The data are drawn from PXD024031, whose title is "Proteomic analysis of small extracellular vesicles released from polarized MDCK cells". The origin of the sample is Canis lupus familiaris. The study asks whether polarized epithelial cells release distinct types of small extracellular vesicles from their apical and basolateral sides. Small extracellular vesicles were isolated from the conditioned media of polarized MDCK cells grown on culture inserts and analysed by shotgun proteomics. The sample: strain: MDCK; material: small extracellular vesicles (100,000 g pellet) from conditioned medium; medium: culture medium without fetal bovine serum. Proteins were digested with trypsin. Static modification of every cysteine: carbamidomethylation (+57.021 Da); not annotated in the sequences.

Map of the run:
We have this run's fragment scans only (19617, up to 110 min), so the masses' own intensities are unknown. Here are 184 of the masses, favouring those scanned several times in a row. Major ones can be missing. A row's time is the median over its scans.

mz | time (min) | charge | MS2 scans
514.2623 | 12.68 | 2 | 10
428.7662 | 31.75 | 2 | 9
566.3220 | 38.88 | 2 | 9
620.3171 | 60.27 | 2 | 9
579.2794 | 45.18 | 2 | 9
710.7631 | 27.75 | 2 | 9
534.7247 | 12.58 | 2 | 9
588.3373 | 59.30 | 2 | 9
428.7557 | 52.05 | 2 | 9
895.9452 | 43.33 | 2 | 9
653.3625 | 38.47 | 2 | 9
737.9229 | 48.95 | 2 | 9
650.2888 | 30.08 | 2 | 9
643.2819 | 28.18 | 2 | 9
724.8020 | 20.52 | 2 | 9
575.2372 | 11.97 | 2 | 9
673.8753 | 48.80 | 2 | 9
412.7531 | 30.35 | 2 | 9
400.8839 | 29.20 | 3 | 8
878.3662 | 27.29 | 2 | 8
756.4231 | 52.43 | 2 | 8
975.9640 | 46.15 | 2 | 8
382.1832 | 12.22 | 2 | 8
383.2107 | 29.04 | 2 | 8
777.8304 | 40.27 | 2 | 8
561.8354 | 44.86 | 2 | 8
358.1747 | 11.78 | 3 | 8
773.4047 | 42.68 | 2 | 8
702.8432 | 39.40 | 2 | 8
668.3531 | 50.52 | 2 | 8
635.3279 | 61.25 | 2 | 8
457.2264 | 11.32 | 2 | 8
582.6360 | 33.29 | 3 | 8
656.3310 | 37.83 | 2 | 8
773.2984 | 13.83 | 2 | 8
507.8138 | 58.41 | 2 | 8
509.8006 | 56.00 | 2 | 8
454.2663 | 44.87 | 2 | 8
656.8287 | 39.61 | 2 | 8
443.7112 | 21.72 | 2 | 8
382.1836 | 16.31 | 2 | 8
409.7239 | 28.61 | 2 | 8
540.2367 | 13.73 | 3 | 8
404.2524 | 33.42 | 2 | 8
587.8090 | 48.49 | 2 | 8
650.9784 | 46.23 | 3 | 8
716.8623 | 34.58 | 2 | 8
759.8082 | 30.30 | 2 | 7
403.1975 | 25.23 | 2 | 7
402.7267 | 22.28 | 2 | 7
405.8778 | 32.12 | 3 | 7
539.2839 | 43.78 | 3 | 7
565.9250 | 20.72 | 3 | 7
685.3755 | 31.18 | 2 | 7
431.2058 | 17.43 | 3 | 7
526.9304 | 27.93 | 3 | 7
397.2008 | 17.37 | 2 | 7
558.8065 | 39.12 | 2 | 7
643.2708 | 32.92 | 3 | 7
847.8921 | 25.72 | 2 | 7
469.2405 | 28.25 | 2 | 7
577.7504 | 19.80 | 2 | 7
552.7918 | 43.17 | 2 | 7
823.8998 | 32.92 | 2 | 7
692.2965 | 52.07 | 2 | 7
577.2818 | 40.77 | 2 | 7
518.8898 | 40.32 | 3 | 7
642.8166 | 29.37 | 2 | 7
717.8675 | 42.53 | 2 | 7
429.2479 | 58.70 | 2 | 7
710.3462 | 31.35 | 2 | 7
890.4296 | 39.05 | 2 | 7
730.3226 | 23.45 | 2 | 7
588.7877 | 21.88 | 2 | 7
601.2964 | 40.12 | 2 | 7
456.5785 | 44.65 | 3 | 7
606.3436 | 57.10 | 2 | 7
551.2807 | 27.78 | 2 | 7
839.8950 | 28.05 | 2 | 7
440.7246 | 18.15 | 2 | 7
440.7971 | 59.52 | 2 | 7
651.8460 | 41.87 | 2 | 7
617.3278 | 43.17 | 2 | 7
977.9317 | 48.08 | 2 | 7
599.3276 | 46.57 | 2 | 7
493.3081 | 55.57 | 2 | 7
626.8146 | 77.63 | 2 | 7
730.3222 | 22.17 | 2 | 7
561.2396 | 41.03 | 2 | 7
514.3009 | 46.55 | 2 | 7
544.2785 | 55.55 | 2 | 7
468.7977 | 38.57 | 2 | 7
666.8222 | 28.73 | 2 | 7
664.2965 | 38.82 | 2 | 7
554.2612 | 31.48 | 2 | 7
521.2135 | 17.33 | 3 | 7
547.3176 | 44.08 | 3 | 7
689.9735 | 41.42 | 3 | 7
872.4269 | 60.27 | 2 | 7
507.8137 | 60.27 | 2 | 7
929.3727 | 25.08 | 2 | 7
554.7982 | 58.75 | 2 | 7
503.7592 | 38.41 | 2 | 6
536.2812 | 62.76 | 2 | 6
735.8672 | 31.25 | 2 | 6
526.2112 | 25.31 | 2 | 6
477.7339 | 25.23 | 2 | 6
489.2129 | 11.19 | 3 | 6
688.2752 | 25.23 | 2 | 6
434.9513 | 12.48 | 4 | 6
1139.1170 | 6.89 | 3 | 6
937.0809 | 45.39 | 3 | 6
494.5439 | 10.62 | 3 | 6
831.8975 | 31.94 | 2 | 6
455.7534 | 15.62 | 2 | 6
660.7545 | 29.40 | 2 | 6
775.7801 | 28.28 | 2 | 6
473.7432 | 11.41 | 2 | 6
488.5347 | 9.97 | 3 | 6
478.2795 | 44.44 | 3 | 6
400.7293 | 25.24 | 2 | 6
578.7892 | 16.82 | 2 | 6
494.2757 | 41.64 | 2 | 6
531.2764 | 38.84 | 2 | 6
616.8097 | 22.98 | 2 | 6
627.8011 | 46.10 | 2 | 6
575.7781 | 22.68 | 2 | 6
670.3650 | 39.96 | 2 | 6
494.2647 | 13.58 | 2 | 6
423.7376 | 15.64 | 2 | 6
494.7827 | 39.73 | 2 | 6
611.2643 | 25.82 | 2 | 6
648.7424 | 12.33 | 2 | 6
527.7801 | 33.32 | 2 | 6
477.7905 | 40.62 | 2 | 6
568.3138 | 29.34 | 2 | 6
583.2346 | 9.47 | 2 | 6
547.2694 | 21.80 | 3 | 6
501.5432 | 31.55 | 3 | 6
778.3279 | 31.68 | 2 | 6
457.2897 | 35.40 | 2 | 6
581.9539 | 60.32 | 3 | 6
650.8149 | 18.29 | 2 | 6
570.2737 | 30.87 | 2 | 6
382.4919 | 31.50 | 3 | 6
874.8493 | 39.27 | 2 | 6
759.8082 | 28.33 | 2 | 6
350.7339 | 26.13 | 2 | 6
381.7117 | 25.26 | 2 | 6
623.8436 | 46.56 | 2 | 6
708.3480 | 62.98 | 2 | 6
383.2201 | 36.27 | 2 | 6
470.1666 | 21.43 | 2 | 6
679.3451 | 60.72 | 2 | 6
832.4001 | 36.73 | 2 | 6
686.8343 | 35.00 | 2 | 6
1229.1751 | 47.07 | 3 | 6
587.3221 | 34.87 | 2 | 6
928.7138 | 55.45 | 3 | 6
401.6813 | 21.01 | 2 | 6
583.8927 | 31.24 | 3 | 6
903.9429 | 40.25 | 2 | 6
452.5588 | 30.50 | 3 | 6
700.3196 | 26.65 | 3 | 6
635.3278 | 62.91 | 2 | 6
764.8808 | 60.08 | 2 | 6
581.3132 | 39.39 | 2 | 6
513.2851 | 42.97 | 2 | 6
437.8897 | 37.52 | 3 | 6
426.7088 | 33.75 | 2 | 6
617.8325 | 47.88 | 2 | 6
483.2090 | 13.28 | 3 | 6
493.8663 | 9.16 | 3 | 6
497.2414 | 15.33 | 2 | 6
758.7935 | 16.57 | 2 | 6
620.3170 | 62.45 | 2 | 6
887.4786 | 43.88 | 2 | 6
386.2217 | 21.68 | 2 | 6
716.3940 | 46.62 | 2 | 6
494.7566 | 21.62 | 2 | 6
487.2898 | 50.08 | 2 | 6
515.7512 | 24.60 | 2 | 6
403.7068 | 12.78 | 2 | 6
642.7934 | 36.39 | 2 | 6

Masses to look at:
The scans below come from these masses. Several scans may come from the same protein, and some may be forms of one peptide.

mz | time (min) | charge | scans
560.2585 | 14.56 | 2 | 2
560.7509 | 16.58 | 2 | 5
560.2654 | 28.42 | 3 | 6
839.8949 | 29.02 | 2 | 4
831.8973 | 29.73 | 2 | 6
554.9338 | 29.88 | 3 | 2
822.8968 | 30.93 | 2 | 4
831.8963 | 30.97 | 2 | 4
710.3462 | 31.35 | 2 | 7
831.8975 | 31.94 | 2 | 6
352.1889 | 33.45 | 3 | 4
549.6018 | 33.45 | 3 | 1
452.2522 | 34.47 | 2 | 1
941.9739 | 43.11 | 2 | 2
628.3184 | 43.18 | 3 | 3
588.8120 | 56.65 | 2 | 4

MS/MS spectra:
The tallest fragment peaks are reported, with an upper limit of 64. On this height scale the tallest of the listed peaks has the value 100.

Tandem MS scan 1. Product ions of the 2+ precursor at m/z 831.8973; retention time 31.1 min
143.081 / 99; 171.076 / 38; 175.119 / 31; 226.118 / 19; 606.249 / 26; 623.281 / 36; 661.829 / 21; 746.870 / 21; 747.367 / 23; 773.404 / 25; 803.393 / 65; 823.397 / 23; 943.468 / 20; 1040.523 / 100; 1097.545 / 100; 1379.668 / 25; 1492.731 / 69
Proposed peptides:
#1 GP(ox)P(ox)GPQGPP(ox)GPP(ox)GPSFR (prob. 65%)
#2 none of these (prob. 35%)
Labelled peaks:
143.081 / 99 = a2; 171.076 / 38 = b2; 175.119 / 31 = y1; 226.118 / 19 = internal PQ; 606.249 / 26 = b7-NH3; 623.281 / 36 = b7; 661.829 / 21 = y13++; 746.870 / 21 = y15++; 747.367 / 23 = y15++ isotope; 773.404 / 25 = y7; 803.393 / 65 = y16++; 823.397 / 23 = p-NH3++; 943.468 / 20 = y9; 1040.523 / 100 = y10; 1097.545 / 100 = y11; 1379.668 / 25 = y14; 1492.731 / 69 = y15

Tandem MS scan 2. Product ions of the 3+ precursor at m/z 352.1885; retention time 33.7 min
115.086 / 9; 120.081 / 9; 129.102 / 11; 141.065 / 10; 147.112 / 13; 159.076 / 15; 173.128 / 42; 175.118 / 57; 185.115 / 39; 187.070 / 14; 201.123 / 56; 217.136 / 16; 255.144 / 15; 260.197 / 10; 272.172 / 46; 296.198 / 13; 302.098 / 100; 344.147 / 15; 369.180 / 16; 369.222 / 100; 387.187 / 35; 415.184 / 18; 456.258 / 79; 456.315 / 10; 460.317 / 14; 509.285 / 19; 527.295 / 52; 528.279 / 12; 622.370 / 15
Proposed peptides:
#1 ADDILASPPR (prob. 99%)
Labelled peaks:
115.086 / 9 = ?; 120.081 / 9 = ?; 129.102 / 11 = ?; 141.065 / 10 = ?; 147.112 / 13 = ?; 159.076 / 15 = a2; 173.128 / 42 = ?; 175.118 / 57 = y1; 185.115 / 39 = y3++; 187.070 / 14 = b2; 201.123 / 56 = ?; 217.136 / 16 = ?; 255.144 / 15 = y2-NH3; 260.197 / 10 = ?; 272.172 / 46 = y2; 296.198 / 13 = ?; 302.098 / 100 = b3; 344.147 / 15 = internal DDI; 369.180 / 16 = ?; 369.222 / 100 = y3; 387.187 / 35 = a4; 415.184 / 18 = b4; 456.258 / 79 = y4; 456.315 / 10 = ?; 460.317 / 14 = ?; 509.285 / 19 = y5-H2O; 527.295 / 52 = y5; 528.279 / 12 = ?; 622.370 / 15 = y6-H2O

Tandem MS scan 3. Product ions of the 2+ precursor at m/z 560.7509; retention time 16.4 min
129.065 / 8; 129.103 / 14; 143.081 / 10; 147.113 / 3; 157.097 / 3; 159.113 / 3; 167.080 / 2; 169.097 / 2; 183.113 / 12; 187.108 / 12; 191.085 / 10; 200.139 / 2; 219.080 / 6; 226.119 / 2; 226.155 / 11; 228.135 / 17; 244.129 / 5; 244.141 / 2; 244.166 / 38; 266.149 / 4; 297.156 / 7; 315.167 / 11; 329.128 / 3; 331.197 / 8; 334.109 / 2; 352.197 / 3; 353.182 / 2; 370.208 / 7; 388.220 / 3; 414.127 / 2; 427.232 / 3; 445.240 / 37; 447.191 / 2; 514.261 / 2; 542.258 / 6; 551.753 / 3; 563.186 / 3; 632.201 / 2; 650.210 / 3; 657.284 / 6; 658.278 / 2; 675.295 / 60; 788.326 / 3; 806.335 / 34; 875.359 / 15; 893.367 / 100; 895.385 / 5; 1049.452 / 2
Proposed peptides:
#1 AGVSMDN(deam)GGSPK (prob. 98%)
Labelled peaks:
129.065 / 8 = b2; 129.103 / 14 = y1-H2O; 143.081 / 10 = ?; 147.113 / 3 = y1; 157.097 / 3 = internal GV; 159.113 / 3 = internal VS-CO; 167.080 / 2 = ?; 169.097 / 2 = internal VS-H2O; 183.113 / 12 = ?; 187.108 / 12 = internal VS; 191.085 / 10 = internal SM-CO; 200.139 / 2 = a3; 219.080 / 6 = internal SM; 226.119 / 2 = internal GVS-H2O; 226.155 / 11 = y2-H2O; 228.135 / 17 = b3; 244.129 / 5 = internal GVS; 244.141 / 2 = ?; 244.166 / 38 = y2; 266.149 / 4 = ?; 297.156 / 7 = b4-H2O; 315.167 / 11 = b4; 329.128 / 3 = ?; 331.197 / 8 = y3; 334.109 / 2 = internal SMD; 352.197 / 3 = ?; 353.182 / 2 = ?; 370.208 / 7 = y4-H2O; 388.220 / 3 = y4; 414.127 / 2 = ?; 427.232 / 3 = y5-H2O; 445.240 / 37 = y5; 447.191 / 2 = y9++; 514.261 / 2 = ?; 542.258 / 6 = y6-H2O; 551.753 / 3 = p-H2O++; 563.186 / 3 = ?; 632.201 / 2 = ?; 650.210 / 3 = ?; 657.284 / 6 = y7-H2O; 658.278 / 2 = y7-NH3; 675.295 / 60 = y7; 788.326 / 3 = y8-H2O; 806.335 / 34 = y8; 875.359 / 15 = y9-H2O; 893.367 / 100 = y9; 895.385 / 5 = ?; 1049.452 / 2 = y11

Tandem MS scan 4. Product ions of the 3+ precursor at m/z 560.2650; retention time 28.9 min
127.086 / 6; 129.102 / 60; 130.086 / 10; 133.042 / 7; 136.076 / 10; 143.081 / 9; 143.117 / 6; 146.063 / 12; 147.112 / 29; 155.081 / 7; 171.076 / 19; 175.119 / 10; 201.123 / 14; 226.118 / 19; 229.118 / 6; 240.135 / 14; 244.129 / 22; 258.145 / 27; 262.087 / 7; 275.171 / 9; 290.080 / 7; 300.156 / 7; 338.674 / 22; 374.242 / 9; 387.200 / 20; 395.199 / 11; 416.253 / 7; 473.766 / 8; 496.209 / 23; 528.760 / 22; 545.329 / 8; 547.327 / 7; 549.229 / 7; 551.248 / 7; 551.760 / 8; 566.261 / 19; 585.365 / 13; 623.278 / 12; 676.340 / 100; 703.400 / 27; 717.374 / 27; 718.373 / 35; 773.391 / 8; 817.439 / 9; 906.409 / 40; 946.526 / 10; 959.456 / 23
Proposed peptides:
#1 GP(ox)P(ox)GPQGP(ox)P(ox)GPP(ox)GPSFR (prob. 10%)
#2 GP(ox)P(ox)GPQGPP(ox)GP(ox)P(ox)GPSFR (prob. 10%)
#3 GPP(ox)GP(ox)QGP(ox)P(ox)GPP(ox)GPSFR (prob. 10%)
#4 GPP(ox)GP(ox)QGPP(ox)GP(ox)P(ox)GPSFR (prob. 5%)
#5 none of these (prob. 65%)
Labelled peaks (top candidate):
127.086 / 6 = ?; 129.102 / 60 = ?; 130.086 / 10 = ?; 133.042 / 7 = ?; 136.076 / 10 = ?; 143.081 / 9 = a2; 143.117 / 6 = ?; 146.063 / 12 = ?; 147.112 / 29 = ?; 155.081 / 7 = ?; 171.076 / 19 = b2; 175.119 / 10 = y1; 201.123 / 14 = ?; 226.118 / 19 = ?; 229.118 / 6 = ?; 240.135 / 14 = ?; 244.129 / 22 = ?; 258.145 / 27 = ?; 262.087 / 7 = ?; 275.171 / 9 = ?; 290.080 / 7 = ?; 300.156 / 7 = ?; 338.674 / 22 = y6++; 374.242 / 9 = ?; 387.200 / 20 = y7++; 395.199 / 11 = ?; 416.253 / 7 = ?; 473.766 / 8 = ?; 496.209 / 23 = ?; 528.760 / 22 = y10++; 545.329 / 8 = ?; 547.327 / 7 = ?; 549.229 / 7 = b6-NH3; 551.248 / 7 = internal P(ox)P(ox)GPP(ox)G; 551.760 / 8 = ?; 566.261 / 19 = b6; 585.365 / 13 = ?; 623.278 / 12 = b7; 676.340 / 100 = y6; 703.400 / 27 = ?; 717.374 / 27 = ?; 718.373 / 35 = ?; 773.391 / 8 = y7; 817.439 / 9 = ?; 906.409 / 40 = ?; 946.526 / 10 = ?; 959.456 / 23 = ?

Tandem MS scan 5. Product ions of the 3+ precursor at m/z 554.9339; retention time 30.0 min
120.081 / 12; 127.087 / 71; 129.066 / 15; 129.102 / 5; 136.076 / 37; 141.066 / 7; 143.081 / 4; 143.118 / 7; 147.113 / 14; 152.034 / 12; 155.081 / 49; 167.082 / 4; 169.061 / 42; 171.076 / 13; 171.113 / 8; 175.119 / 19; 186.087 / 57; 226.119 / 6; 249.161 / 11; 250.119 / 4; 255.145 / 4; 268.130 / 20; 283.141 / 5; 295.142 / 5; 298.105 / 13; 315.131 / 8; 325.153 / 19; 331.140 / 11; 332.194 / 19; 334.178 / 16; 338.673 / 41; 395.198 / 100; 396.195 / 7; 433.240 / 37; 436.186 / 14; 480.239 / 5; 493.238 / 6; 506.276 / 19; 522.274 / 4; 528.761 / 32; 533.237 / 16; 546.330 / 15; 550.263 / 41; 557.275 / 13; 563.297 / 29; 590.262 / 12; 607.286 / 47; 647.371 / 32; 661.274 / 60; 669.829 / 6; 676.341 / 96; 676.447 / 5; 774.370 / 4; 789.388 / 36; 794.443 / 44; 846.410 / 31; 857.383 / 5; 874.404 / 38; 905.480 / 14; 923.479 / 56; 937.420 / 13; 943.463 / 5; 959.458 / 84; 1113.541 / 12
Proposed peptides:
#1 GPP(ox)GPQGPP(ox)GP(ox)P(ox)GPSFR (prob. 65%)
#2 GP(ox)PGPQGPP(ox)GP(ox)P(ox)GPSFR (prob. 5%)
#3 none of these (prob. 30%)
Labelled peaks (top candidate):
120.081 / 12 = imm. F; 127.087 / 71 = a2; 129.066 / 15 = ?; 129.102 / 5 = ?; 136.076 / 37 = ?; 141.066 / 7 = ?; 143.081 / 4 = internal P(ox)G-CO; 143.118 / 7 = ?; 147.113 / 14 = ?; 152.034 / 12 = ?; 155.081 / 49 = b2; 167.082 / 4 = ?; 169.061 / 42 = ?; 171.076 / 13 = internal P(ox)G; 171.113 / 8 = ?; 175.119 / 19 = y1; 186.087 / 57 = internal QG; 226.119 / 6 = internal PQ; 249.161 / 11 = ?; 250.119 / 4 = b3-H2O; 255.145 / 4 = ?; 268.130 / 20 = b3; 283.141 / 5 = internal GPQ; 295.142 / 5 = ?; 298.105 / 13 = ?; 315.131 / 8 = ?; 325.153 / 19 = b4; 331.140 / 11 = ?; 332.194 / 19 = ?; 334.178 / 16 = ?; 338.673 / 41 = y6++; 395.198 / 100 = y7++; 396.195 / 7 = ?; 433.240 / 37 = ?; 436.186 / 14 = ?; 480.239 / 5 = y9++; 493.238 / 6 = internal PP(ox)GPQ; 506.276 / 19 = y4; 522.274 / 4 = ?; 528.761 / 32 = y10++; 533.237 / 16 = b6-NH3; 546.330 / 15 = ?; 550.263 / 41 = b6; 557.275 / 13 = y11++; 563.297 / 29 = y5; 590.262 / 12 = b7-NH3; 607.286 / 47 = b7; 647.371 / 32 = ?; 661.274 / 60 = ?; 669.829 / 6 = y13++; 676.341 / 96 = y6; 676.447 / 5 = ?; 774.370 / 4 = ?; 789.388 / 36 = y7; 794.443 / 44 = ?; 846.410 / 31 = y8; 857.383 / 5 = b10-NH3; 874.404 / 38 = b10; 905.480 / 14 = ?; 923.479 / 56 = ?; 937.420 / 13 = ?; 943.463 / 5 = ?; 959.458 / 84 = y9; 1113.541 / 12 = y11

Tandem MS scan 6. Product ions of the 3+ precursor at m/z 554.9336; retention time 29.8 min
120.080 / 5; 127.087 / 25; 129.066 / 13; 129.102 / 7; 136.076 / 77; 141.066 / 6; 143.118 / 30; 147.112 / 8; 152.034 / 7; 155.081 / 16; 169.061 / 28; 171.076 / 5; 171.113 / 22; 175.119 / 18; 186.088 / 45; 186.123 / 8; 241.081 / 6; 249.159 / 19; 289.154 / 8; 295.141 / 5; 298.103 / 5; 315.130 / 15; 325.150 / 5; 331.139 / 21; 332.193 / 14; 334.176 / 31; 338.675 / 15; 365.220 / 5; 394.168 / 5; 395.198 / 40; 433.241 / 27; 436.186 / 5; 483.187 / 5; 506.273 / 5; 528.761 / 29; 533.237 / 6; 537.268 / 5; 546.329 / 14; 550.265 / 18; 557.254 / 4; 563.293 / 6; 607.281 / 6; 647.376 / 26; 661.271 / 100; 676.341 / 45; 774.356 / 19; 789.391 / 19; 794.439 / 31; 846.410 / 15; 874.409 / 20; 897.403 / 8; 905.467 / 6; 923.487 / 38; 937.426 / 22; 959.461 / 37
Proposed peptides:
#1 GPP(ox)GPQGPP(ox)GP(ox)P(ox)GPSFR (prob. 70%)
#2 none of these (prob. 30%)
Labelled peaks:
120.080 / 5 = imm. F; 127.087 / 25 = a2; 129.066 / 13 = ?; 129.102 / 7 = ?; 136.076 / 77 = ?; 141.066 / 6 = ?; 143.118 / 30 = ?; 147.112 / 8 = ?; 152.034 / 7 = ?; 155.081 / 16 = b2; 169.061 / 28 = ?; 171.076 / 5 = ?; 171.113 / 22 = ?; 175.119 / 18 = y1; 186.088 / 45 = ?; 186.123 / 8 = ?; 241.081 / 6 = ?; 249.159 / 19 = ?; 289.154 / 8 = ?; 295.141 / 5 = ?; 298.103 / 5 = ?; 315.130 / 15 = ?; 325.150 / 5 = b4; 331.139 / 21 = ?; 332.193 / 14 = ?; 334.176 / 31 = ?; 338.675 / 15 = y6++; 365.220 / 5 = ?; 394.168 / 5 = ?; 395.198 / 40 = y7++; 433.241 / 27 = ?; 436.186 / 5 = ?; 483.187 / 5 = ?; 506.273 / 5 = y4; 528.761 / 29 = y10++; 533.237 / 6 = b6-NH3; 537.268 / 5 = ?; 546.329 / 14 = ?; 550.265 / 18 = b6; 557.254 / 4 = ?; 563.293 / 6 = y5; 607.281 / 6 = b7; 647.376 / 26 = ?; 661.271 / 100 = ?; 676.341 / 45 = y6; 774.356 / 19 = ?; 789.391 / 19 = y7; 794.439 / 31 = ?; 846.410 / 15 = y8; 874.409 / 20 = b10; 897.403 / 8 = ?; 905.467 / 6 = ?; 923.487 / 38 = ?; 937.426 / 22 = ?; 959.461 / 37 = y9

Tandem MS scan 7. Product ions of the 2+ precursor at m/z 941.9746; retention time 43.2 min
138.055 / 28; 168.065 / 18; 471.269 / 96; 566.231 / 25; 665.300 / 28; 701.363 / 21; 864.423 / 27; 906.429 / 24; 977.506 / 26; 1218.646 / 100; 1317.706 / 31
Proposed peptides:
#1 DGQQHVQLLYTEPGAAR (prob. 90%)
Labelled peaks:
138.055 / 28 = ?; 168.065 / 18 = ?; 471.269 / 96 = y5; 566.231 / 25 = b5; 665.300 / 28 = b6; 701.363 / 21 = y7; 864.423 / 27 = y8; 906.429 / 24 = b8; 977.506 / 26 = y9; 1218.646 / 100 = y11; 1317.706 / 31 = y12

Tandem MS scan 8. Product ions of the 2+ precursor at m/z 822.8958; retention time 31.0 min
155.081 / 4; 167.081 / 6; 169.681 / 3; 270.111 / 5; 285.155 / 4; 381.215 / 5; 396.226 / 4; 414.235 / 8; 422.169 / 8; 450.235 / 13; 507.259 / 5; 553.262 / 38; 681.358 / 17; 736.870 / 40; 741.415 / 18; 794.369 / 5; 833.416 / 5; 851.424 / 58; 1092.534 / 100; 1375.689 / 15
Proposed peptides:
#1 DGPP(ox)GLP(ox)GAP(ox)GPP(ox)GPP(ox)GK (prob. 35%)
#2 none of these (prob. 65%)
Labelled peaks:
155.081 / 4 = internal GP; 167.081 / 6 = ?; 169.681 / 3 = ?; 270.111 / 5 = b3; 285.155 / 4 = ?; 381.215 / 5 = internal PP(ox)GL; 396.226 / 4 = y4-H2O; 414.235 / 8 = y4; 422.169 / 8 = b5-H2O; 450.235 / 13 = ?; 507.259 / 5 = ?; 553.262 / 38 = b6; 681.358 / 17 = y7; 736.870 / 40 = y16++; 741.415 / 18 = ?; 794.369 / 5 = b9; 833.416 / 5 = ?; 851.424 / 58 = y9; 1092.534 / 100 = y12; 1375.689 / 15 = y15

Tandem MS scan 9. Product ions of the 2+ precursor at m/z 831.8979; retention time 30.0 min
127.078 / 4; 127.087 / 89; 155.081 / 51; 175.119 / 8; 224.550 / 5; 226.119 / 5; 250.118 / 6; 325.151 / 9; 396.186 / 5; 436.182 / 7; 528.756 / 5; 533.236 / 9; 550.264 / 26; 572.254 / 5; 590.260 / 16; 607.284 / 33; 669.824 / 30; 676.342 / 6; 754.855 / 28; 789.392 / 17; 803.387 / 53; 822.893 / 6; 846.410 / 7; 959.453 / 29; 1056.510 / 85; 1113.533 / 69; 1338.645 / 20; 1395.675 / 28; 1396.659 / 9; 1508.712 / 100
Proposed peptides:
#1 GPP(ox)GPQGPP(ox)GP(ox)P(ox)GPSFR (prob. 65%)
#2 GPP(ox)GPQGPP(ox)GPP(ox)GP(ox)SFR (prob. 5%)
#3 none of these (prob. 30%)
Labelled peaks (top candidate):
127.078 / 4 = ?; 127.087 / 89 = a2; 155.081 / 51 = b2; 175.119 / 8 = y1; 224.550 / 5 = ?; 226.119 / 5 = internal PQ; 250.118 / 6 = b3-H2O; 325.151 / 9 = b4; 396.186 / 5 = internal P(ox)GPQ; 436.182 / 7 = ?; 528.756 / 5 = y10++; 533.236 / 9 = b6-NH3; 550.264 / 26 = b6; 572.254 / 5 = ?; 590.260 / 16 = b7-NH3; 607.284 / 33 = b7; 669.824 / 30 = y13++; 676.342 / 6 = y6; 754.855 / 28 = y15++; 789.392 / 17 = y7; 803.387 / 53 = y16++; 822.893 / 6 = p-H2O++; 846.410 / 7 = y8; 959.453 / 29 = y9; 1056.510 / 85 = y10; 1113.533 / 69 = y11; 1338.645 / 20 = y13; 1395.675 / 28 = y14; 1396.659 / 9 = ?; 1508.712 / 100 = y15

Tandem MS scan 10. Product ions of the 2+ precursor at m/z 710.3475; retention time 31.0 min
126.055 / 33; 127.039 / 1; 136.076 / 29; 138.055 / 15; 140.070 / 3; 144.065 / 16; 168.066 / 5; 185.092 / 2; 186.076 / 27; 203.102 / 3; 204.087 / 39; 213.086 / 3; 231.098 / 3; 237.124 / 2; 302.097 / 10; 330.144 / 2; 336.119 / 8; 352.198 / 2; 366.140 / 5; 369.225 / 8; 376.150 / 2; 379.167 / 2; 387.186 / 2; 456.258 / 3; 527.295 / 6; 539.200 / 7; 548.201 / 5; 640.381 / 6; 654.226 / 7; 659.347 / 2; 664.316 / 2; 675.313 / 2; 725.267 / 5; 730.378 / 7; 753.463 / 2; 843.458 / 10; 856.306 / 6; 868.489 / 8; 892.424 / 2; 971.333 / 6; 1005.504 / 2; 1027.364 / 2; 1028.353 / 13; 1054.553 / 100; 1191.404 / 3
Proposed peptides:
#1 ADDILAS(O-HexNAc1Hex1)PPR (prob. 90%)
Labelled peaks:
126.055 / 33 = ?; 127.039 / 1 = ?; 136.076 / 29 = ?; 138.055 / 15 = HexNAc fragment; 140.070 / 3 = ?; 144.065 / 16 = HexNAc fragment; 168.066 / 5 = HexNAc-2H2O; 185.092 / 2 = internal SP; 186.076 / 27 = HexNAc-H2O; 203.102 / 3 = ?; 204.087 / 39 = HexNAc; 213.086 / 3 = ?; 231.098 / 3 = ?; 237.124 / 2 = ?; 302.097 / 10 = b3; 330.144 / 2 = ?; 336.119 / 8 = ?; 352.198 / 2 = y3-NH3; 366.140 / 5 = HexHexNAc; 369.225 / 8 = y3; 376.150 / 2 = ?; 379.167 / 2 = ?; 387.186 / 2 = ?; 456.258 / 3 = y4; 527.295 / 6 = y5; 539.200 / 7 = ?; 548.201 / 5 = ?; 640.381 / 6 = y6; 654.226 / 7 = ?; 659.347 / 2 = ?; 664.316 / 2 = ?; 675.313 / 2 = ?; 725.267 / 5 = ?; 730.378 / 7 = ?; 753.463 / 2 = y7; 843.458 / 10 = ?; 856.306 / 6 = ?; 868.489 / 8 = y8; 892.424 / 2 = ?; 971.333 / 6 = ?; 1005.504 / 2 = ?; 1027.364 / 2 = ?; 1028.353 / 13 = ?; 1054.553 / 100 = Y0; 1191.404 / 3 = ?

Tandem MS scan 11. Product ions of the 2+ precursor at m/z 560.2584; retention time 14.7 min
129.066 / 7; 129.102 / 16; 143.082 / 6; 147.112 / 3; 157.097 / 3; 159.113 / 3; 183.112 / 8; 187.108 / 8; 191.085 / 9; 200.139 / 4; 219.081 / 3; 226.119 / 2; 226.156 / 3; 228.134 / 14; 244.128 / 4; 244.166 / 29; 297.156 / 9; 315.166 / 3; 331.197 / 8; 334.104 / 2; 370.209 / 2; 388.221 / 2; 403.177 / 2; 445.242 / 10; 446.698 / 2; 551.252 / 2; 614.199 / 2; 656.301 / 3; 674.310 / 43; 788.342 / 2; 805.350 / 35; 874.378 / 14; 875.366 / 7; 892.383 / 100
Compared with scan 3, the neutral mass is about 0.98 Da lighter. Shared peaks include scan 3's b2, b3, b4, y1, y2, y3, y4 and y5. Moved by the same mass, divided by the ion's charge: scan 3's y7 to 674.31, y8 to 805.35, y9 to 892.38, y9++ to 446.70.
Proposed peptides:
#1 AGVSMDNGGSPK (prob. 99%)
Labelled peaks:
129.066 / 7 = b2; 129.102 / 16 = y1-H2O; 143.082 / 6 = ?; 147.112 / 3 = y1; 157.097 / 3 = internal GV; 159.113 / 3 = internal VS-CO; 183.112 / 8 = ?; 187.108 / 8 = internal VS; 191.085 / 9 = internal SM-CO; 200.139 / 4 = a3; 219.081 / 3 = internal SM; 226.119 / 2 = internal GVS-H2O; 226.156 / 3 = y2-H2O; 228.134 / 14 = b3; 244.128 / 4 = internal GVS; 244.166 / 29 = y2; 297.156 / 9 = b4-H2O; 315.166 / 3 = b4; 331.197 / 8 = y3; 334.104 / 2 = internal SMD; 370.209 / 2 = y4-H2O; 388.221 / 2 = y4; 403.177 / 2 = y8++; 445.242 / 10 = y5; 446.698 / 2 = y9++; 551.252 / 2 = p-H2O++; 614.199 / 2 = ?; 656.301 / 3 = y7-H2O; 674.310 / 43 = y7; 788.342 / 2 = ?; 805.350 / 35 = y8; 874.378 / 14 = y9-H2O; 875.366 / 7 = y9-NH3; 892.383 / 100 = y9

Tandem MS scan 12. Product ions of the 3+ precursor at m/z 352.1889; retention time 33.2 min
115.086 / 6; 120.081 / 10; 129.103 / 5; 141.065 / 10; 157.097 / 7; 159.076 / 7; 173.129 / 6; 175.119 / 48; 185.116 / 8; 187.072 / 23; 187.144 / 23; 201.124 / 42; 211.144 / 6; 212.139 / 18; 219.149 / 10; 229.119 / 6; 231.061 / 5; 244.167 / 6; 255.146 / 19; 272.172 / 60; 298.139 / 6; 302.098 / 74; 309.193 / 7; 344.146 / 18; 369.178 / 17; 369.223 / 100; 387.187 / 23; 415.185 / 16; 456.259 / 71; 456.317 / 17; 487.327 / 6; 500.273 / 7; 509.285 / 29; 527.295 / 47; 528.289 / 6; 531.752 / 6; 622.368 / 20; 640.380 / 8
The same precursor as scan 2. The peaks in common include that scan's b3, b4, y1, y2, y3, y3++, y4 and y5.
Proposed peptides:
#1 ADDILASPPR (prob. 99%)
Labelled peaks:
115.086 / 6 = ?; 120.081 / 10 = ?; 129.103 / 5 = ?; 141.065 / 10 = ?; 157.097 / 7 = ?; 159.076 / 7 = a2; 173.129 / 6 = ?; 175.119 / 48 = y1; 185.116 / 8 = y3++; 187.072 / 23 = b2; 187.144 / 23 = ?; 201.124 / 42 = internal DI-CO; 211.144 / 6 = ?; 212.139 / 18 = ?; 219.149 / 10 = ?; 229.119 / 6 = internal DI; 231.061 / 5 = internal DD; 244.167 / 6 = ?; 255.146 / 19 = y2-NH3; 272.172 / 60 = y2; 298.139 / 6 = ?; 302.098 / 74 = b3; 309.193 / 7 = ?; 344.146 / 18 = internal DDI; 369.178 / 17 = ?; 369.223 / 100 = y3; 387.187 / 23 = a4; 415.185 / 16 = b4; 456.259 / 71 = y4; 456.317 / 17 = ?; 487.327 / 6 = ?; 500.273 / 7 = ?; 509.285 / 29 = y5-H2O; 527.295 / 47 = y5; 528.289 / 6 = ?; 531.752 / 6 = ?; 622.368 / 20 = y6-H2O; 640.380 / 8 = y6

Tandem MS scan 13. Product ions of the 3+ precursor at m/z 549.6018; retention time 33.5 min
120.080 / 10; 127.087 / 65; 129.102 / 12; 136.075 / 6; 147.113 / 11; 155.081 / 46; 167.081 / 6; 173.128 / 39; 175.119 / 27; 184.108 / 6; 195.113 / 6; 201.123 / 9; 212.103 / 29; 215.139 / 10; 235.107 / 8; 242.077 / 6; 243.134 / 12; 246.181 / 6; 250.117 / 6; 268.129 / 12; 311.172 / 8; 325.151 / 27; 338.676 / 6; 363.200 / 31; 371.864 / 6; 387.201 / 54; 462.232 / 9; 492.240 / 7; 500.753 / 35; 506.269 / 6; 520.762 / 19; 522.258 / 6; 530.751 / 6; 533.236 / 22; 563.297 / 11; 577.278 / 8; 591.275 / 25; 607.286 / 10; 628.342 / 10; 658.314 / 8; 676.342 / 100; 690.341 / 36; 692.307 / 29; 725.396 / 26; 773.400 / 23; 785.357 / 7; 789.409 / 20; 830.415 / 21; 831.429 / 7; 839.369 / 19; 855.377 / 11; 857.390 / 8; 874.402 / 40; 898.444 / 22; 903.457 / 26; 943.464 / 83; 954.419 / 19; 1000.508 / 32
Proposed peptides:
#1 GPP(ox)GPQGPP(ox)GPP(ox)GPSFR (prob. 75%)
#2 none of these (prob. 25%)
Labelled peaks:
120.080 / 10 = imm. F; 127.087 / 65 = a2; 129.102 / 12 = ?; 136.075 / 6 = ?; 147.113 / 11 = ?; 155.081 / 46 = b2; 167.081 / 6 = ?; 173.128 / 39 = ?; 175.119 / 27 = y1; 184.108 / 6 = ?; 195.113 / 6 = ?; 201.123 / 9 = ?; 212.103 / 29 = ?; 215.139 / 10 = ?; 235.107 / 8 = internal SF; 242.077 / 6 = ?; 243.134 / 12 = ?; 246.181 / 6 = ?; 250.117 / 6 = b3-H2O; 268.129 / 12 = b3; 311.172 / 8 = ?; 325.151 / 27 = b4; 338.676 / 6 = y6++; 363.200 / 31 = ?; 371.864 / 6 = ?; 387.201 / 54 = y7++; 462.232 / 9 = ?; 492.240 / 7 = ?; 500.753 / 35 = ?; 506.269 / 6 = y4; 520.762 / 19 = y10++; 522.258 / 6 = ?; 530.751 / 6 = ?; 533.236 / 22 = b6-NH3; 563.297 / 11 = y5; 577.278 / 8 = ?; 591.275 / 25 = ?; 607.286 / 10 = b7; 628.342 / 10 = ?; 658.314 / 8 = ?; 676.342 / 100 = y6; 690.341 / 36 = y14++; 692.307 / 29 = ?; 725.396 / 26 = ?; 773.400 / 23 = y7; 785.357 / 7 = ?; 789.409 / 20 = ?; 830.415 / 21 = y8; 831.429 / 7 = ?; 839.369 / 19 = ?; 855.377 / 11 = ?; 857.390 / 8 = b10-NH3; 874.402 / 40 = b10; 898.444 / 22 = ?; 903.457 / 26 = ?; 943.464 / 83 = y9; 954.419 / 19 = b11-NH3; 1000.508 / 32 = ?

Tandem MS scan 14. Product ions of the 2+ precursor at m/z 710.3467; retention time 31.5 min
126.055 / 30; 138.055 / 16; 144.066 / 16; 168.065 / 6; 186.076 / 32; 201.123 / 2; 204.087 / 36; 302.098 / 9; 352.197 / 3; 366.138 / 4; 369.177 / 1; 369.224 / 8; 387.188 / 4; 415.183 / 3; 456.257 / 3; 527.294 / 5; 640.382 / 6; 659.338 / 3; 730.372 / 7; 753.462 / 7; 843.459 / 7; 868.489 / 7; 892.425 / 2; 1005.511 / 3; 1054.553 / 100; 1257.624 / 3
Proposed peptides:
#1 ADDILAS(O-HexNAc1Hex1)PPR (prob. 90%)
Labelled peaks:
126.055 / 30 = ?; 138.055 / 16 = HexNAc fragment; 144.066 / 16 = HexNAc fragment; 168.065 / 6 = HexNAc-2H2O; 186.076 / 32 = HexNAc-H2O; 201.123 / 2 = ?; 204.087 / 36 = HexNAc; 302.098 / 9 = b3; 352.197 / 3 = y3-NH3; 366.138 / 4 = HexHexNAc; 369.177 / 1 = ?; 369.224 / 8 = y3; 387.188 / 4 = a4; 415.183 / 3 = b4; 456.257 / 3 = y4; 527.294 / 5 = y5; 640.382 / 6 = y6; 659.338 / 3 = ?; 730.372 / 7 = ?; 753.462 / 7 = y7; 843.459 / 7 = ?; 868.489 / 7 = y8; 892.425 / 2 = ?; 1005.511 / 3 = ?; 1054.553 / 100 = Y0; 1257.624 / 3 = Y1

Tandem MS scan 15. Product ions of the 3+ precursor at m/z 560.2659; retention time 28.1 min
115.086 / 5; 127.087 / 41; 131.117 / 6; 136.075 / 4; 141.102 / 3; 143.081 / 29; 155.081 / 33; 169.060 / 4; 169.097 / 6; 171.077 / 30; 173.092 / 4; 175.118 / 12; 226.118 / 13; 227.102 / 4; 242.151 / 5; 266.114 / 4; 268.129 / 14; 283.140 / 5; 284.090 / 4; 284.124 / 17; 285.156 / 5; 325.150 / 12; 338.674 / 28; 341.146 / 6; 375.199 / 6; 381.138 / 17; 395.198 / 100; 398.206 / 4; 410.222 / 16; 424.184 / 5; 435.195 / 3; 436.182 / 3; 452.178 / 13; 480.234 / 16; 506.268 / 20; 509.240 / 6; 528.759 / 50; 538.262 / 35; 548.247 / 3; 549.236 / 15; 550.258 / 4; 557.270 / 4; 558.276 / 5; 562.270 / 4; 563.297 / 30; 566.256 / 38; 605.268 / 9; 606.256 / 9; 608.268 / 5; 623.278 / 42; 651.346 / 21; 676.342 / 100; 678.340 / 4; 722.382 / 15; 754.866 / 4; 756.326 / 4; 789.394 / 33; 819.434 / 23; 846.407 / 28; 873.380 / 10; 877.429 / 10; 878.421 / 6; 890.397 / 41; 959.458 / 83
Proposed peptides:
#1 GP(ox)P(ox)GPQGPP(ox)GP(ox)P(ox)GPSFR (prob. 65%)
#2 GPP(ox)GP(ox)QGPP(ox)GP(ox)P(ox)GPSFR (prob. 5%)
#3 none of these (prob. 30%)
Labelled peaks (top candidate):
115.086 / 5 = ?; 127.087 / 41 = internal GP-CO; 131.117 / 6 = ?; 136.075 / 4 = ?; 141.102 / 3 = ?; 143.081 / 29 = a2; 155.081 / 33 = internal GP; 169.060 / 4 = ?; 169.097 / 6 = ?; 171.077 / 30 = b2; 173.092 / 4 = ?; 175.118 / 12 = y1; 226.118 / 13 = internal PQ; 227.102 / 4 = internal P(ox)P(ox); 242.151 / 5 = ?; 266.114 / 4 = b3-H2O; 268.129 / 14 = internal P(ox)GP; 283.140 / 5 = internal GPQ; 284.090 / 4 = ?; 284.124 / 17 = b3; 285.156 / 5 = ?; 325.150 / 12 = internal GPP(ox)G; 338.674 / 28 = y6++; 341.146 / 6 = b4; 375.199 / 6 = ?; 381.138 / 17 = ?; 395.198 / 100 = y7++; 398.206 / 4 = ?; 410.222 / 16 = ?; 424.184 / 5 = ?; 435.195 / 3 = ?; 436.182 / 3 = ?; 452.178 / 13 = ?; 480.234 / 16 = y9++; 506.268 / 20 = y4; 509.240 / 6 = ?; 528.759 / 50 = y10++; 538.262 / 35 = a6; 548.247 / 3 = b6-H2O; 549.236 / 15 = b6-NH3; 550.258 / 4 = internal P(ox)GPQGP; 557.270 / 4 = y11++; 558.276 / 5 = ?; 562.270 / 4 = ?; 563.297 / 30 = y5; 566.256 / 38 = b6; 605.268 / 9 = b7-H2O; 606.256 / 9 = b7-NH3; 608.268 / 5 = ?; 623.278 / 42 = b7; 651.346 / 21 = ?; 676.342 / 100 = y6; 678.340 / 4 = ?; 722.382 / 15 = ?; 754.866 / 4 = y15++; 756.326 / 4 = ?; 789.394 / 33 = y7; 819.434 / 23 = ?; 846.407 / 28 = y8; 873.380 / 10 = b10-NH3; 877.429 / 10 = ?; 878.421 / 6 = ?; 890.397 / 41 = b10; 959.458 / 83 = y9

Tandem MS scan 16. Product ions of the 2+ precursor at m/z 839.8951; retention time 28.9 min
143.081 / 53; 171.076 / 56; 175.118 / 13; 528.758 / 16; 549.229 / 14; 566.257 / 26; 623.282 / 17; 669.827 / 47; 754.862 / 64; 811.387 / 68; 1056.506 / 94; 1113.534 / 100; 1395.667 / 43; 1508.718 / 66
Proposed peptides:
#1 GP(ox)P(ox)GPQGPP(ox)GP(ox)P(ox)GPSFR (prob. 10%)
#2 GP(ox)P(ox)GPQGPP(ox)GPP(ox)GP(ox)SFR (prob. 10%)
#3 GP(ox)P(ox)GPQGP(ox)P(ox)GPP(ox)GPSFR (prob. 10%)
#4 none of these (prob. 70%)
Labelled peaks (top candidate):
143.081 / 53 = a2; 171.076 / 56 = b2; 175.118 / 13 = y1; 528.758 / 16 = y10++; 549.229 / 14 = b6-NH3; 566.257 / 26 = b6; 623.282 / 17 = b7; 669.827 / 47 = y13++; 754.862 / 64 = y15++; 811.387 / 68 = y16++; 1056.506 / 94 = y10; 1113.534 / 100 = y11; 1395.667 / 43 = y14; 1508.718 / 66 = y15

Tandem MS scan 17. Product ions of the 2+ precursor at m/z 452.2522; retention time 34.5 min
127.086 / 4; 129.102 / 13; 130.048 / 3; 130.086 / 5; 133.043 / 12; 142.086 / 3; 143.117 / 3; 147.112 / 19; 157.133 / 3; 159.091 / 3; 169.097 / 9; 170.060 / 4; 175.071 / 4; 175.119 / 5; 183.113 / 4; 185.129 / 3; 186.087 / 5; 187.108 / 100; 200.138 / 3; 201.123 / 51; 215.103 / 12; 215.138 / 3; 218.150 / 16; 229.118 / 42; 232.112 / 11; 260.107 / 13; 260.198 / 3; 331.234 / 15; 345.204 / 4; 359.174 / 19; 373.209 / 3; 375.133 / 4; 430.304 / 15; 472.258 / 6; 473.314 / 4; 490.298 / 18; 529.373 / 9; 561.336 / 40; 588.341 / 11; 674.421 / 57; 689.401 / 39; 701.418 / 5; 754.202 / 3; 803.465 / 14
Proposed peptides:
#1 DVCVVLAK (prob. 99%)
Labelled peaks:
127.086 / 4 = ?; 129.102 / 13 = y1-H2O; 130.048 / 3 = ?; 130.086 / 5 = y1-NH3; 133.043 / 12 = imm. C(cam); 142.086 / 3 = ?; 143.117 / 3 = ?; 147.112 / 19 = y1; 157.133 / 3 = internal LA-CO; 159.091 / 3 = ?; 169.097 / 9 = ?; 170.060 / 4 = ?; 175.071 / 4 = ?; 175.119 / 5 = ?; 183.113 / 4 = ?; 185.129 / 3 = internal LA; 186.087 / 5 = ?; 187.108 / 100 = a2; 200.138 / 3 = y2-H2O; 201.123 / 51 = y2-NH3; 215.103 / 12 = b2; 215.138 / 3 = ?; 218.150 / 16 = y2; 229.118 / 42 = ?; 232.112 / 11 = internal VC-CO; 260.107 / 13 = internal VC; 260.198 / 3 = ?; 331.234 / 15 = y3; 345.204 / 4 = y6++; 359.174 / 19 = internal VCV; 373.209 / 3 = ?; 375.133 / 4 = b3; 430.304 / 15 = y4; 472.258 / 6 = internal CVVL; 473.314 / 4 = ?; 490.298 / 18 = ?; 529.373 / 9 = y5; 561.336 / 40 = ?; 588.341 / 11 = ?; 674.421 / 57 = ?; 689.401 / 39 = y6; 701.418 / 5 = ?; 754.202 / 3 = ?; 803.465 / 14 = ?

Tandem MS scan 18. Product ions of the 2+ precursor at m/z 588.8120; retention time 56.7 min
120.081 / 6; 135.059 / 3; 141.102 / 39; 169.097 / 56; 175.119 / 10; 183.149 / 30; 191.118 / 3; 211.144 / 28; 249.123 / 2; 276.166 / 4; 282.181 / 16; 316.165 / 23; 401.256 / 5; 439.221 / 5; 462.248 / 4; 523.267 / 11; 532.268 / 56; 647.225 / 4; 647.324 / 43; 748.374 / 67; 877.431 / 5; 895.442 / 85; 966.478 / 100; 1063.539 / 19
Proposed peptides:
#1 LPAFTGQWTR (prob. 99%)
Labelled peaks:
120.081 / 6 = imm. F; 135.059 / 3 = ?; 141.102 / 39 = internal PA-CO; 169.097 / 56 = internal PA; 175.119 / 10 = y1; 183.149 / 30 = a2; 191.118 / 3 = ?; 211.144 / 28 = b2; 249.123 / 2 = internal FT; 276.166 / 4 = y2; 282.181 / 16 = b3; 316.165 / 23 = internal PAF; 401.256 / 5 = ?; 439.221 / 5 = y7-H2O++; 462.248 / 4 = y3; 523.267 / 11 = y9-H2O++; 532.268 / 56 = y9++; 647.225 / 4 = ?; 647.324 / 43 = y5; 748.374 / 67 = y6; 877.431 / 5 = y7-H2O; 895.442 / 85 = y7; 966.478 / 100 = y8; 1063.539 / 19 = y9

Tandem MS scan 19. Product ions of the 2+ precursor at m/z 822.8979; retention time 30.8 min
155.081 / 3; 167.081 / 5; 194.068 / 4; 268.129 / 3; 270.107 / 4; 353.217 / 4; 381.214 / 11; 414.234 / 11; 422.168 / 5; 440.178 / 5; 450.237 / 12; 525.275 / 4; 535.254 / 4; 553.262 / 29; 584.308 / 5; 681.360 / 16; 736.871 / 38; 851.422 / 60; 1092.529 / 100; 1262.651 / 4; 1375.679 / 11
Proposed peptides:
#1 DGPP(ox)GLP(ox)GAP(ox)GPP(ox)GPP(ox)GK (prob. 70%)
#2 none of these (prob. 30%)
Labelled peaks:
155.081 / 3 = internal GP; 167.081 / 5 = ?; 194.068 / 4 = ?; 268.129 / 3 = internal GPP(ox); 270.107 / 4 = b3; 353.217 / 4 = ?; 381.214 / 11 = internal PP(ox)GL; 414.234 / 11 = y4; 422.168 / 5 = b5-H2O; 440.178 / 5 = b5; 450.237 / 12 = ?; 525.275 / 4 = ?; 535.254 / 4 = b6-H2O; 553.262 / 29 = b6; 584.308 / 5 = y6; 681.360 / 16 = y7; 736.871 / 38 = y16++; 851.422 / 60 = y9; 1092.529 / 100 = y12; 1262.651 / 4 = y14; 1375.679 / 11 = y15

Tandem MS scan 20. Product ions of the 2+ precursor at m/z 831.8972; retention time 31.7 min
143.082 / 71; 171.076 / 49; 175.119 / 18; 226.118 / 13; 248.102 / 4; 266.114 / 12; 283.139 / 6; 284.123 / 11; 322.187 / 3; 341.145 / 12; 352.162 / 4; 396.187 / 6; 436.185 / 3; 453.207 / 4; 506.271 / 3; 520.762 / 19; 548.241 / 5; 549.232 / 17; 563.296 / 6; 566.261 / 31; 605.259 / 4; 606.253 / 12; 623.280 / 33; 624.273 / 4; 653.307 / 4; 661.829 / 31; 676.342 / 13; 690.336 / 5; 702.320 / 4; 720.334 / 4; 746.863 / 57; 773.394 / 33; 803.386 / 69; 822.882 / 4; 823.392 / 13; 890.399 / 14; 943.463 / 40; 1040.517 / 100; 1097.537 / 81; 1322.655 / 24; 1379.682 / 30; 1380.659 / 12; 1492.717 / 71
Proposed peptides:
#1 GP(ox)P(ox)GPQGPP(ox)GPP(ox)GPSFR (prob. 75%)
#2 none of these (prob. 25%)
Labelled peaks:
143.082 / 71 = a2; 171.076 / 49 = b2; 175.119 / 18 = y1; 226.118 / 13 = internal PQ; 248.102 / 4 = ?; 266.114 / 12 = b3-H2O; 283.139 / 6 = internal GPQ; 284.123 / 11 = b3; 322.187 / 3 = y2; 341.145 / 12 = b4; 352.162 / 4 = ?; 396.187 / 6 = internal P(ox)GPQ; 436.185 / 3 = ?; 453.207 / 4 = internal P(ox)GPQG; 506.271 / 3 = y4; 520.762 / 19 = y10++; 548.241 / 5 = b6-H2O; 549.232 / 17 = b6-NH3; 563.296 / 6 = y5; 566.261 / 31 = b6; 605.259 / 4 = ?; 606.253 / 12 = b7-NH3; 623.280 / 33 = b7; 624.273 / 4 = ?; 653.307 / 4 = ?; 661.829 / 31 = y13++; 676.342 / 13 = y6; 690.336 / 5 = y14++; 702.320 / 4 = b8-H2O; 720.334 / 4 = b8; 746.863 / 57 = y15++; 773.394 / 33 = y7; 803.386 / 69 = y16++; 822.882 / 4 = ?; 823.392 / 13 = p-NH3++; 890.399 / 14 = b10; 943.463 / 40 = y9; 1040.517 / 100 = y10; 1097.537 / 81 = y11; 1322.655 / 24 = y13; 1379.682 / 30 = y14; 1380.659 / 12 = ?; 1492.717 / 71 = y15

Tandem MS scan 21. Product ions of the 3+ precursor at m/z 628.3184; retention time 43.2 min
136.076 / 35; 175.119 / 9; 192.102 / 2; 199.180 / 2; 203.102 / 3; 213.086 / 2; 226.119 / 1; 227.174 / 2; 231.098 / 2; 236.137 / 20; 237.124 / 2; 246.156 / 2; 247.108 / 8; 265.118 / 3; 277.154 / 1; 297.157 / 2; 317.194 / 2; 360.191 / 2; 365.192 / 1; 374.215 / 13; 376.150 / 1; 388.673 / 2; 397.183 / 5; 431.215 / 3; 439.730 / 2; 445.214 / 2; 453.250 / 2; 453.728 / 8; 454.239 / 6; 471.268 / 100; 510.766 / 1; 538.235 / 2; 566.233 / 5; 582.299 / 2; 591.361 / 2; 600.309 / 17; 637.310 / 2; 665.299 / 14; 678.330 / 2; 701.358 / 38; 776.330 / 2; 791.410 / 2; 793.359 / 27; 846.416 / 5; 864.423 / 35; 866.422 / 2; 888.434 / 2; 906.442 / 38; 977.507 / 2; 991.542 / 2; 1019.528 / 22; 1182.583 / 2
The same neutral mass as scan 7, at another charge and at about the same time. Shared peaks include that scan's b5, b6, b8, y5, y7, y8 and y9.
Proposed peptides:
#1 DGQQHVQLLYTEPGAAR (prob. 99%)
Labelled peaks:
136.076 / 35 = imm. Y; 175.119 / 9 = y1; 192.102 / 2 = ?; 199.180 / 2 = internal LL-CO; 203.102 / 3 = internal TE-CO; 213.086 / 2 = internal TE-H2O; 226.119 / 1 = internal PGA; 227.174 / 2 = internal LL; 231.098 / 2 = internal TE; 236.137 / 20 = y5++; 237.124 / 2 = internal YT-CO; 246.156 / 2 = y2; 247.108 / 8 = internal YT-H2O; 265.118 / 3 = internal YT; 277.154 / 1 = internal LY; 297.157 / 2 = internal PGAA; 317.194 / 2 = y3; 360.191 / 2 = ?; 365.192 / 1 = internal QHV; 374.215 / 13 = y4; 376.150 / 1 = ?; 388.673 / 2 = b7-NH3++; 397.183 / 5 = b7++; 431.215 / 3 = ?; 439.730 / 2 = ?; 445.214 / 2 = b8-NH3++; 453.250 / 2 = ?; 453.728 / 8 = b8++; 454.239 / 6 = y5-NH3; 471.268 / 100 = y5; 510.766 / 1 = ?; 538.235 / 2 = a5; 566.233 / 5 = b5; 582.299 / 2 = y6-H2O; 591.361 / 2 = ?; 600.309 / 17 = y6; 637.310 / 2 = a6; 665.299 / 14 = b6; 678.330 / 2 = ?; 701.358 / 38 = y7; 776.330 / 2 = b7-NH3; 791.410 / 2 = ?; 793.359 / 27 = b7; 846.416 / 5 = y8-H2O; 864.423 / 35 = y8; 866.422 / 2 = ?; 888.434 / 2 = b8-H2O; 906.442 / 38 = b8; 977.507 / 2 = y9; 991.542 / 2 = ?; 1019.528 / 22 = b9; 1182.583 / 2 = b10

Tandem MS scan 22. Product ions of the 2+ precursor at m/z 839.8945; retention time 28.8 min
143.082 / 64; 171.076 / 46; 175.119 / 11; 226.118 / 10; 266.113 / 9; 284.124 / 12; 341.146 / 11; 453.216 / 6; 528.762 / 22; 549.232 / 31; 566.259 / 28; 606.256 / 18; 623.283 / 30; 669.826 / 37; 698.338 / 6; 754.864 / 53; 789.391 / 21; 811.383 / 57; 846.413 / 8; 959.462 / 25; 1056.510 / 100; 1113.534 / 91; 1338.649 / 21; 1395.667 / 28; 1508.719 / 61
Proposed peptides:
#1 GP(ox)P(ox)GPQGPP(ox)GP(ox)P(ox)GPSFR (prob. 35%)
#2 GP(ox)P(ox)GPQGPP(ox)GPP(ox)GP(ox)SFR (prob. 35%)
#3 none of these (prob. 30%)
Labelled peaks (top candidate):
143.082 / 64 = a2; 171.076 / 46 = b2; 175.119 / 11 = y1; 226.118 / 10 = internal PQ; 266.113 / 9 = b3-H2O; 284.124 / 12 = b3; 341.146 / 11 = b4; 453.216 / 6 = ?; 528.762 / 22 = y10++; 549.232 / 31 = b6-NH3; 566.259 / 28 = b6; 606.256 / 18 = b7-NH3; 623.283 / 30 = b7; 669.826 / 37 = y13++; 698.338 / 6 = y14++; 754.864 / 53 = y15++; 789.391 / 21 = y7; 811.383 / 57 = y16++; 846.413 / 8 = y8; 959.462 / 25 = y9; 1056.510 / 100 = y10; 1113.534 / 91 = y11; 1338.649 / 21 = y13; 1395.667 / 28 = y14; 1508.719 / 61 = y15

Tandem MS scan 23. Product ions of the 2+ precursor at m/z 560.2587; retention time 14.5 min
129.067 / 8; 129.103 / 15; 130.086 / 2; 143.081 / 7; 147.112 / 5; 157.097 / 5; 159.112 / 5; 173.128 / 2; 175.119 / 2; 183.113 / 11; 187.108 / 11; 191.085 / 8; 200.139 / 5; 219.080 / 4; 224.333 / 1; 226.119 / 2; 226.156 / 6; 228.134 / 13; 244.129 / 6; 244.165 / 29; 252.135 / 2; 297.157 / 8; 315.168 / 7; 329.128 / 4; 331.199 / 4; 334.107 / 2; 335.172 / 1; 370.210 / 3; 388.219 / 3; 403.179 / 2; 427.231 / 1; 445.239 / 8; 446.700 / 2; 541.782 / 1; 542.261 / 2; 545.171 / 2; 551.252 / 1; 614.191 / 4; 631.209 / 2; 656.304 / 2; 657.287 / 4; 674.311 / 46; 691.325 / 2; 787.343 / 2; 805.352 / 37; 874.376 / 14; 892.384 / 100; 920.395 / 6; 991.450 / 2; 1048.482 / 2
Same precursor as scan 11 and at about the same time. Shared peaks include that scan's y3, y4, y5, y7, y8, y8++, y9 and y9++.
Proposed peptides:
#1 AGVSMDNGGSPK (prob. 99%)
Labelled peaks:
129.067 / 8 = b2; 129.103 / 15 = y1-H2O; 130.086 / 2 = y1-NH3; 143.081 / 7 = ?; 147.112 / 5 = y1; 157.097 / 5 = internal GV; 159.112 / 5 = internal VS-CO; 173.128 / 2 = ?; 175.119 / 2 = ?; 183.113 / 11 = ?; 187.108 / 11 = internal VS; 191.085 / 8 = internal SM-CO; 200.139 / 5 = a3; 219.080 / 4 = internal SM; 224.333 / 1 = ?; 226.119 / 2 = internal GVS-H2O; 226.156 / 6 = y2-H2O; 228.134 / 13 = b3; 244.129 / 6 = internal GVS; 244.165 / 29 = y2; 252.135 / 2 = ?; 297.157 / 8 = b4-H2O; 315.168 / 7 = b4; 329.128 / 4 = ?; 331.199 / 4 = y3; 334.107 / 2 = internal SMD; 335.172 / 1 = ?; 370.210 / 3 = y4-H2O; 388.219 / 3 = y4; 403.179 / 2 = y8++; 427.231 / 1 = y5-H2O; 445.239 / 8 = y5; 446.700 / 2 = y9++; 541.782 / 1 = ?; 542.261 / 2 = y6-NH3; 545.171 / 2 = ?; 551.252 / 1 = p-H2O++; 614.191 / 4 = ?; 631.209 / 2 = ?; 656.304 / 2 = y7-H2O; 657.287 / 4 = y7-NH3; 674.311 / 46 = y7; 691.325 / 2 = ?; 787.343 / 2 = y8-H2O; 805.352 / 37 = y8; 874.376 / 14 = y9-H2O; 892.384 / 100 = y9; 920.395 / 6 = ?; 991.450 / 2 = y10; 1048.482 / 2 = y11

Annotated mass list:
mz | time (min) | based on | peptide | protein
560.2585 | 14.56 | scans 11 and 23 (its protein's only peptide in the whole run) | AGVSMDNGGSPK | FXYD2 (rests on one peptide)
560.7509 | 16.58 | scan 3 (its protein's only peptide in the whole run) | AGVSMDN(deam)GGSPK | FXYD2 (rests on one peptide)
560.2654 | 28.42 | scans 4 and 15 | GP(ox)P(ox)GPQGPP(ox)GP(ox)P(ox)GPSFR (uncertain) | Collagen alpha-1(XVIII) chain (A0A8C0MMP1), if the peptide is right
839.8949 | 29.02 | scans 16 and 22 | GP(ox)P(ox)GPQGPP(ox)GP(ox)P(ox)GPSFR (only a guess) | Collagen alpha-1(XVIII) chain (A0A8C0MMP1), if the peptide is right
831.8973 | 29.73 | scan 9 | GPP(ox)GPQGPP(ox)GP(ox)P(ox)GPSFR (uncertain) | Collagen alpha-1(XVIII) chain (A0A8C0MMP1), if the peptide is right
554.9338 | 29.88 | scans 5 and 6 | GPP(ox)GPQGPP(ox)GP(ox)P(ox)GPSFR (uncertain) | Collagen alpha-1(XVIII) chain (A0A8C0MMP1), if the peptide is right
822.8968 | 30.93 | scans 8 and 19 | DGPP(ox)GLP(ox)GAP(ox)GPP(ox)GPP(ox)GK (uncertain) | Collagen alpha-1(XVIII) chain (A0A8C0MMP1), if the peptide is right
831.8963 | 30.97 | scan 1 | GP(ox)P(ox)GPQGPP(ox)GPP(ox)GPSFR (uncertain) | Collagen alpha-1(XVIII) chain (A0A8C0MMP1), if the peptide is right
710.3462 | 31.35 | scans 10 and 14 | ADDILAS(O-HexNAc1Hex1)PPR | Collagen alpha-1(XVIII) chain (A0A8C0MMP1)
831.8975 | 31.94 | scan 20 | GP(ox)P(ox)GPQGPP(ox)GPP(ox)GPSFR (uncertain) | Collagen alpha-1(XVIII) chain (A0A8C0MMP1), if the peptide is right
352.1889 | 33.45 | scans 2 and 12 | ADDILASPPR | Collagen alpha-1(XVIII) chain (A0A8C0MMP1)
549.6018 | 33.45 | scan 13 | GPP(ox)GPQGPP(ox)GPP(ox)GPSFR (uncertain) | Collagen alpha-1(XVIII) chain (A0A8C0MMP1), if the peptide is right
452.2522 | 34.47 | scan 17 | DVCVVLAK | CHMP3
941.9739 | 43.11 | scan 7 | DGQQHVQLLYTEPGAAR | Collagen alpha-1(XVIII) chain (A0A8C0MMP1)
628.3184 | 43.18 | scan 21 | DGQQHVQLLYTEPGAAR | Collagen alpha-1(XVIII) chain (A0A8C0MMP1)
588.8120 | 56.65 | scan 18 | LPAFTGQWTR | Collagen alpha-1(XVIII) chain (A0A8C0MMP1)

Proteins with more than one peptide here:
- Scans 2, 7, 10, 12, 14, 18 and 21: 3 peptides of Collagen alpha-1(XVIII) chain (A0A8C0MMP1). These scans cover residues 544-560, 569-578 and 1492-1501 of its 1718 residues. Scans 1, 4, 5, 6, 8, 9, 13, 15, 16, 19, 20 and 22 may belong here too.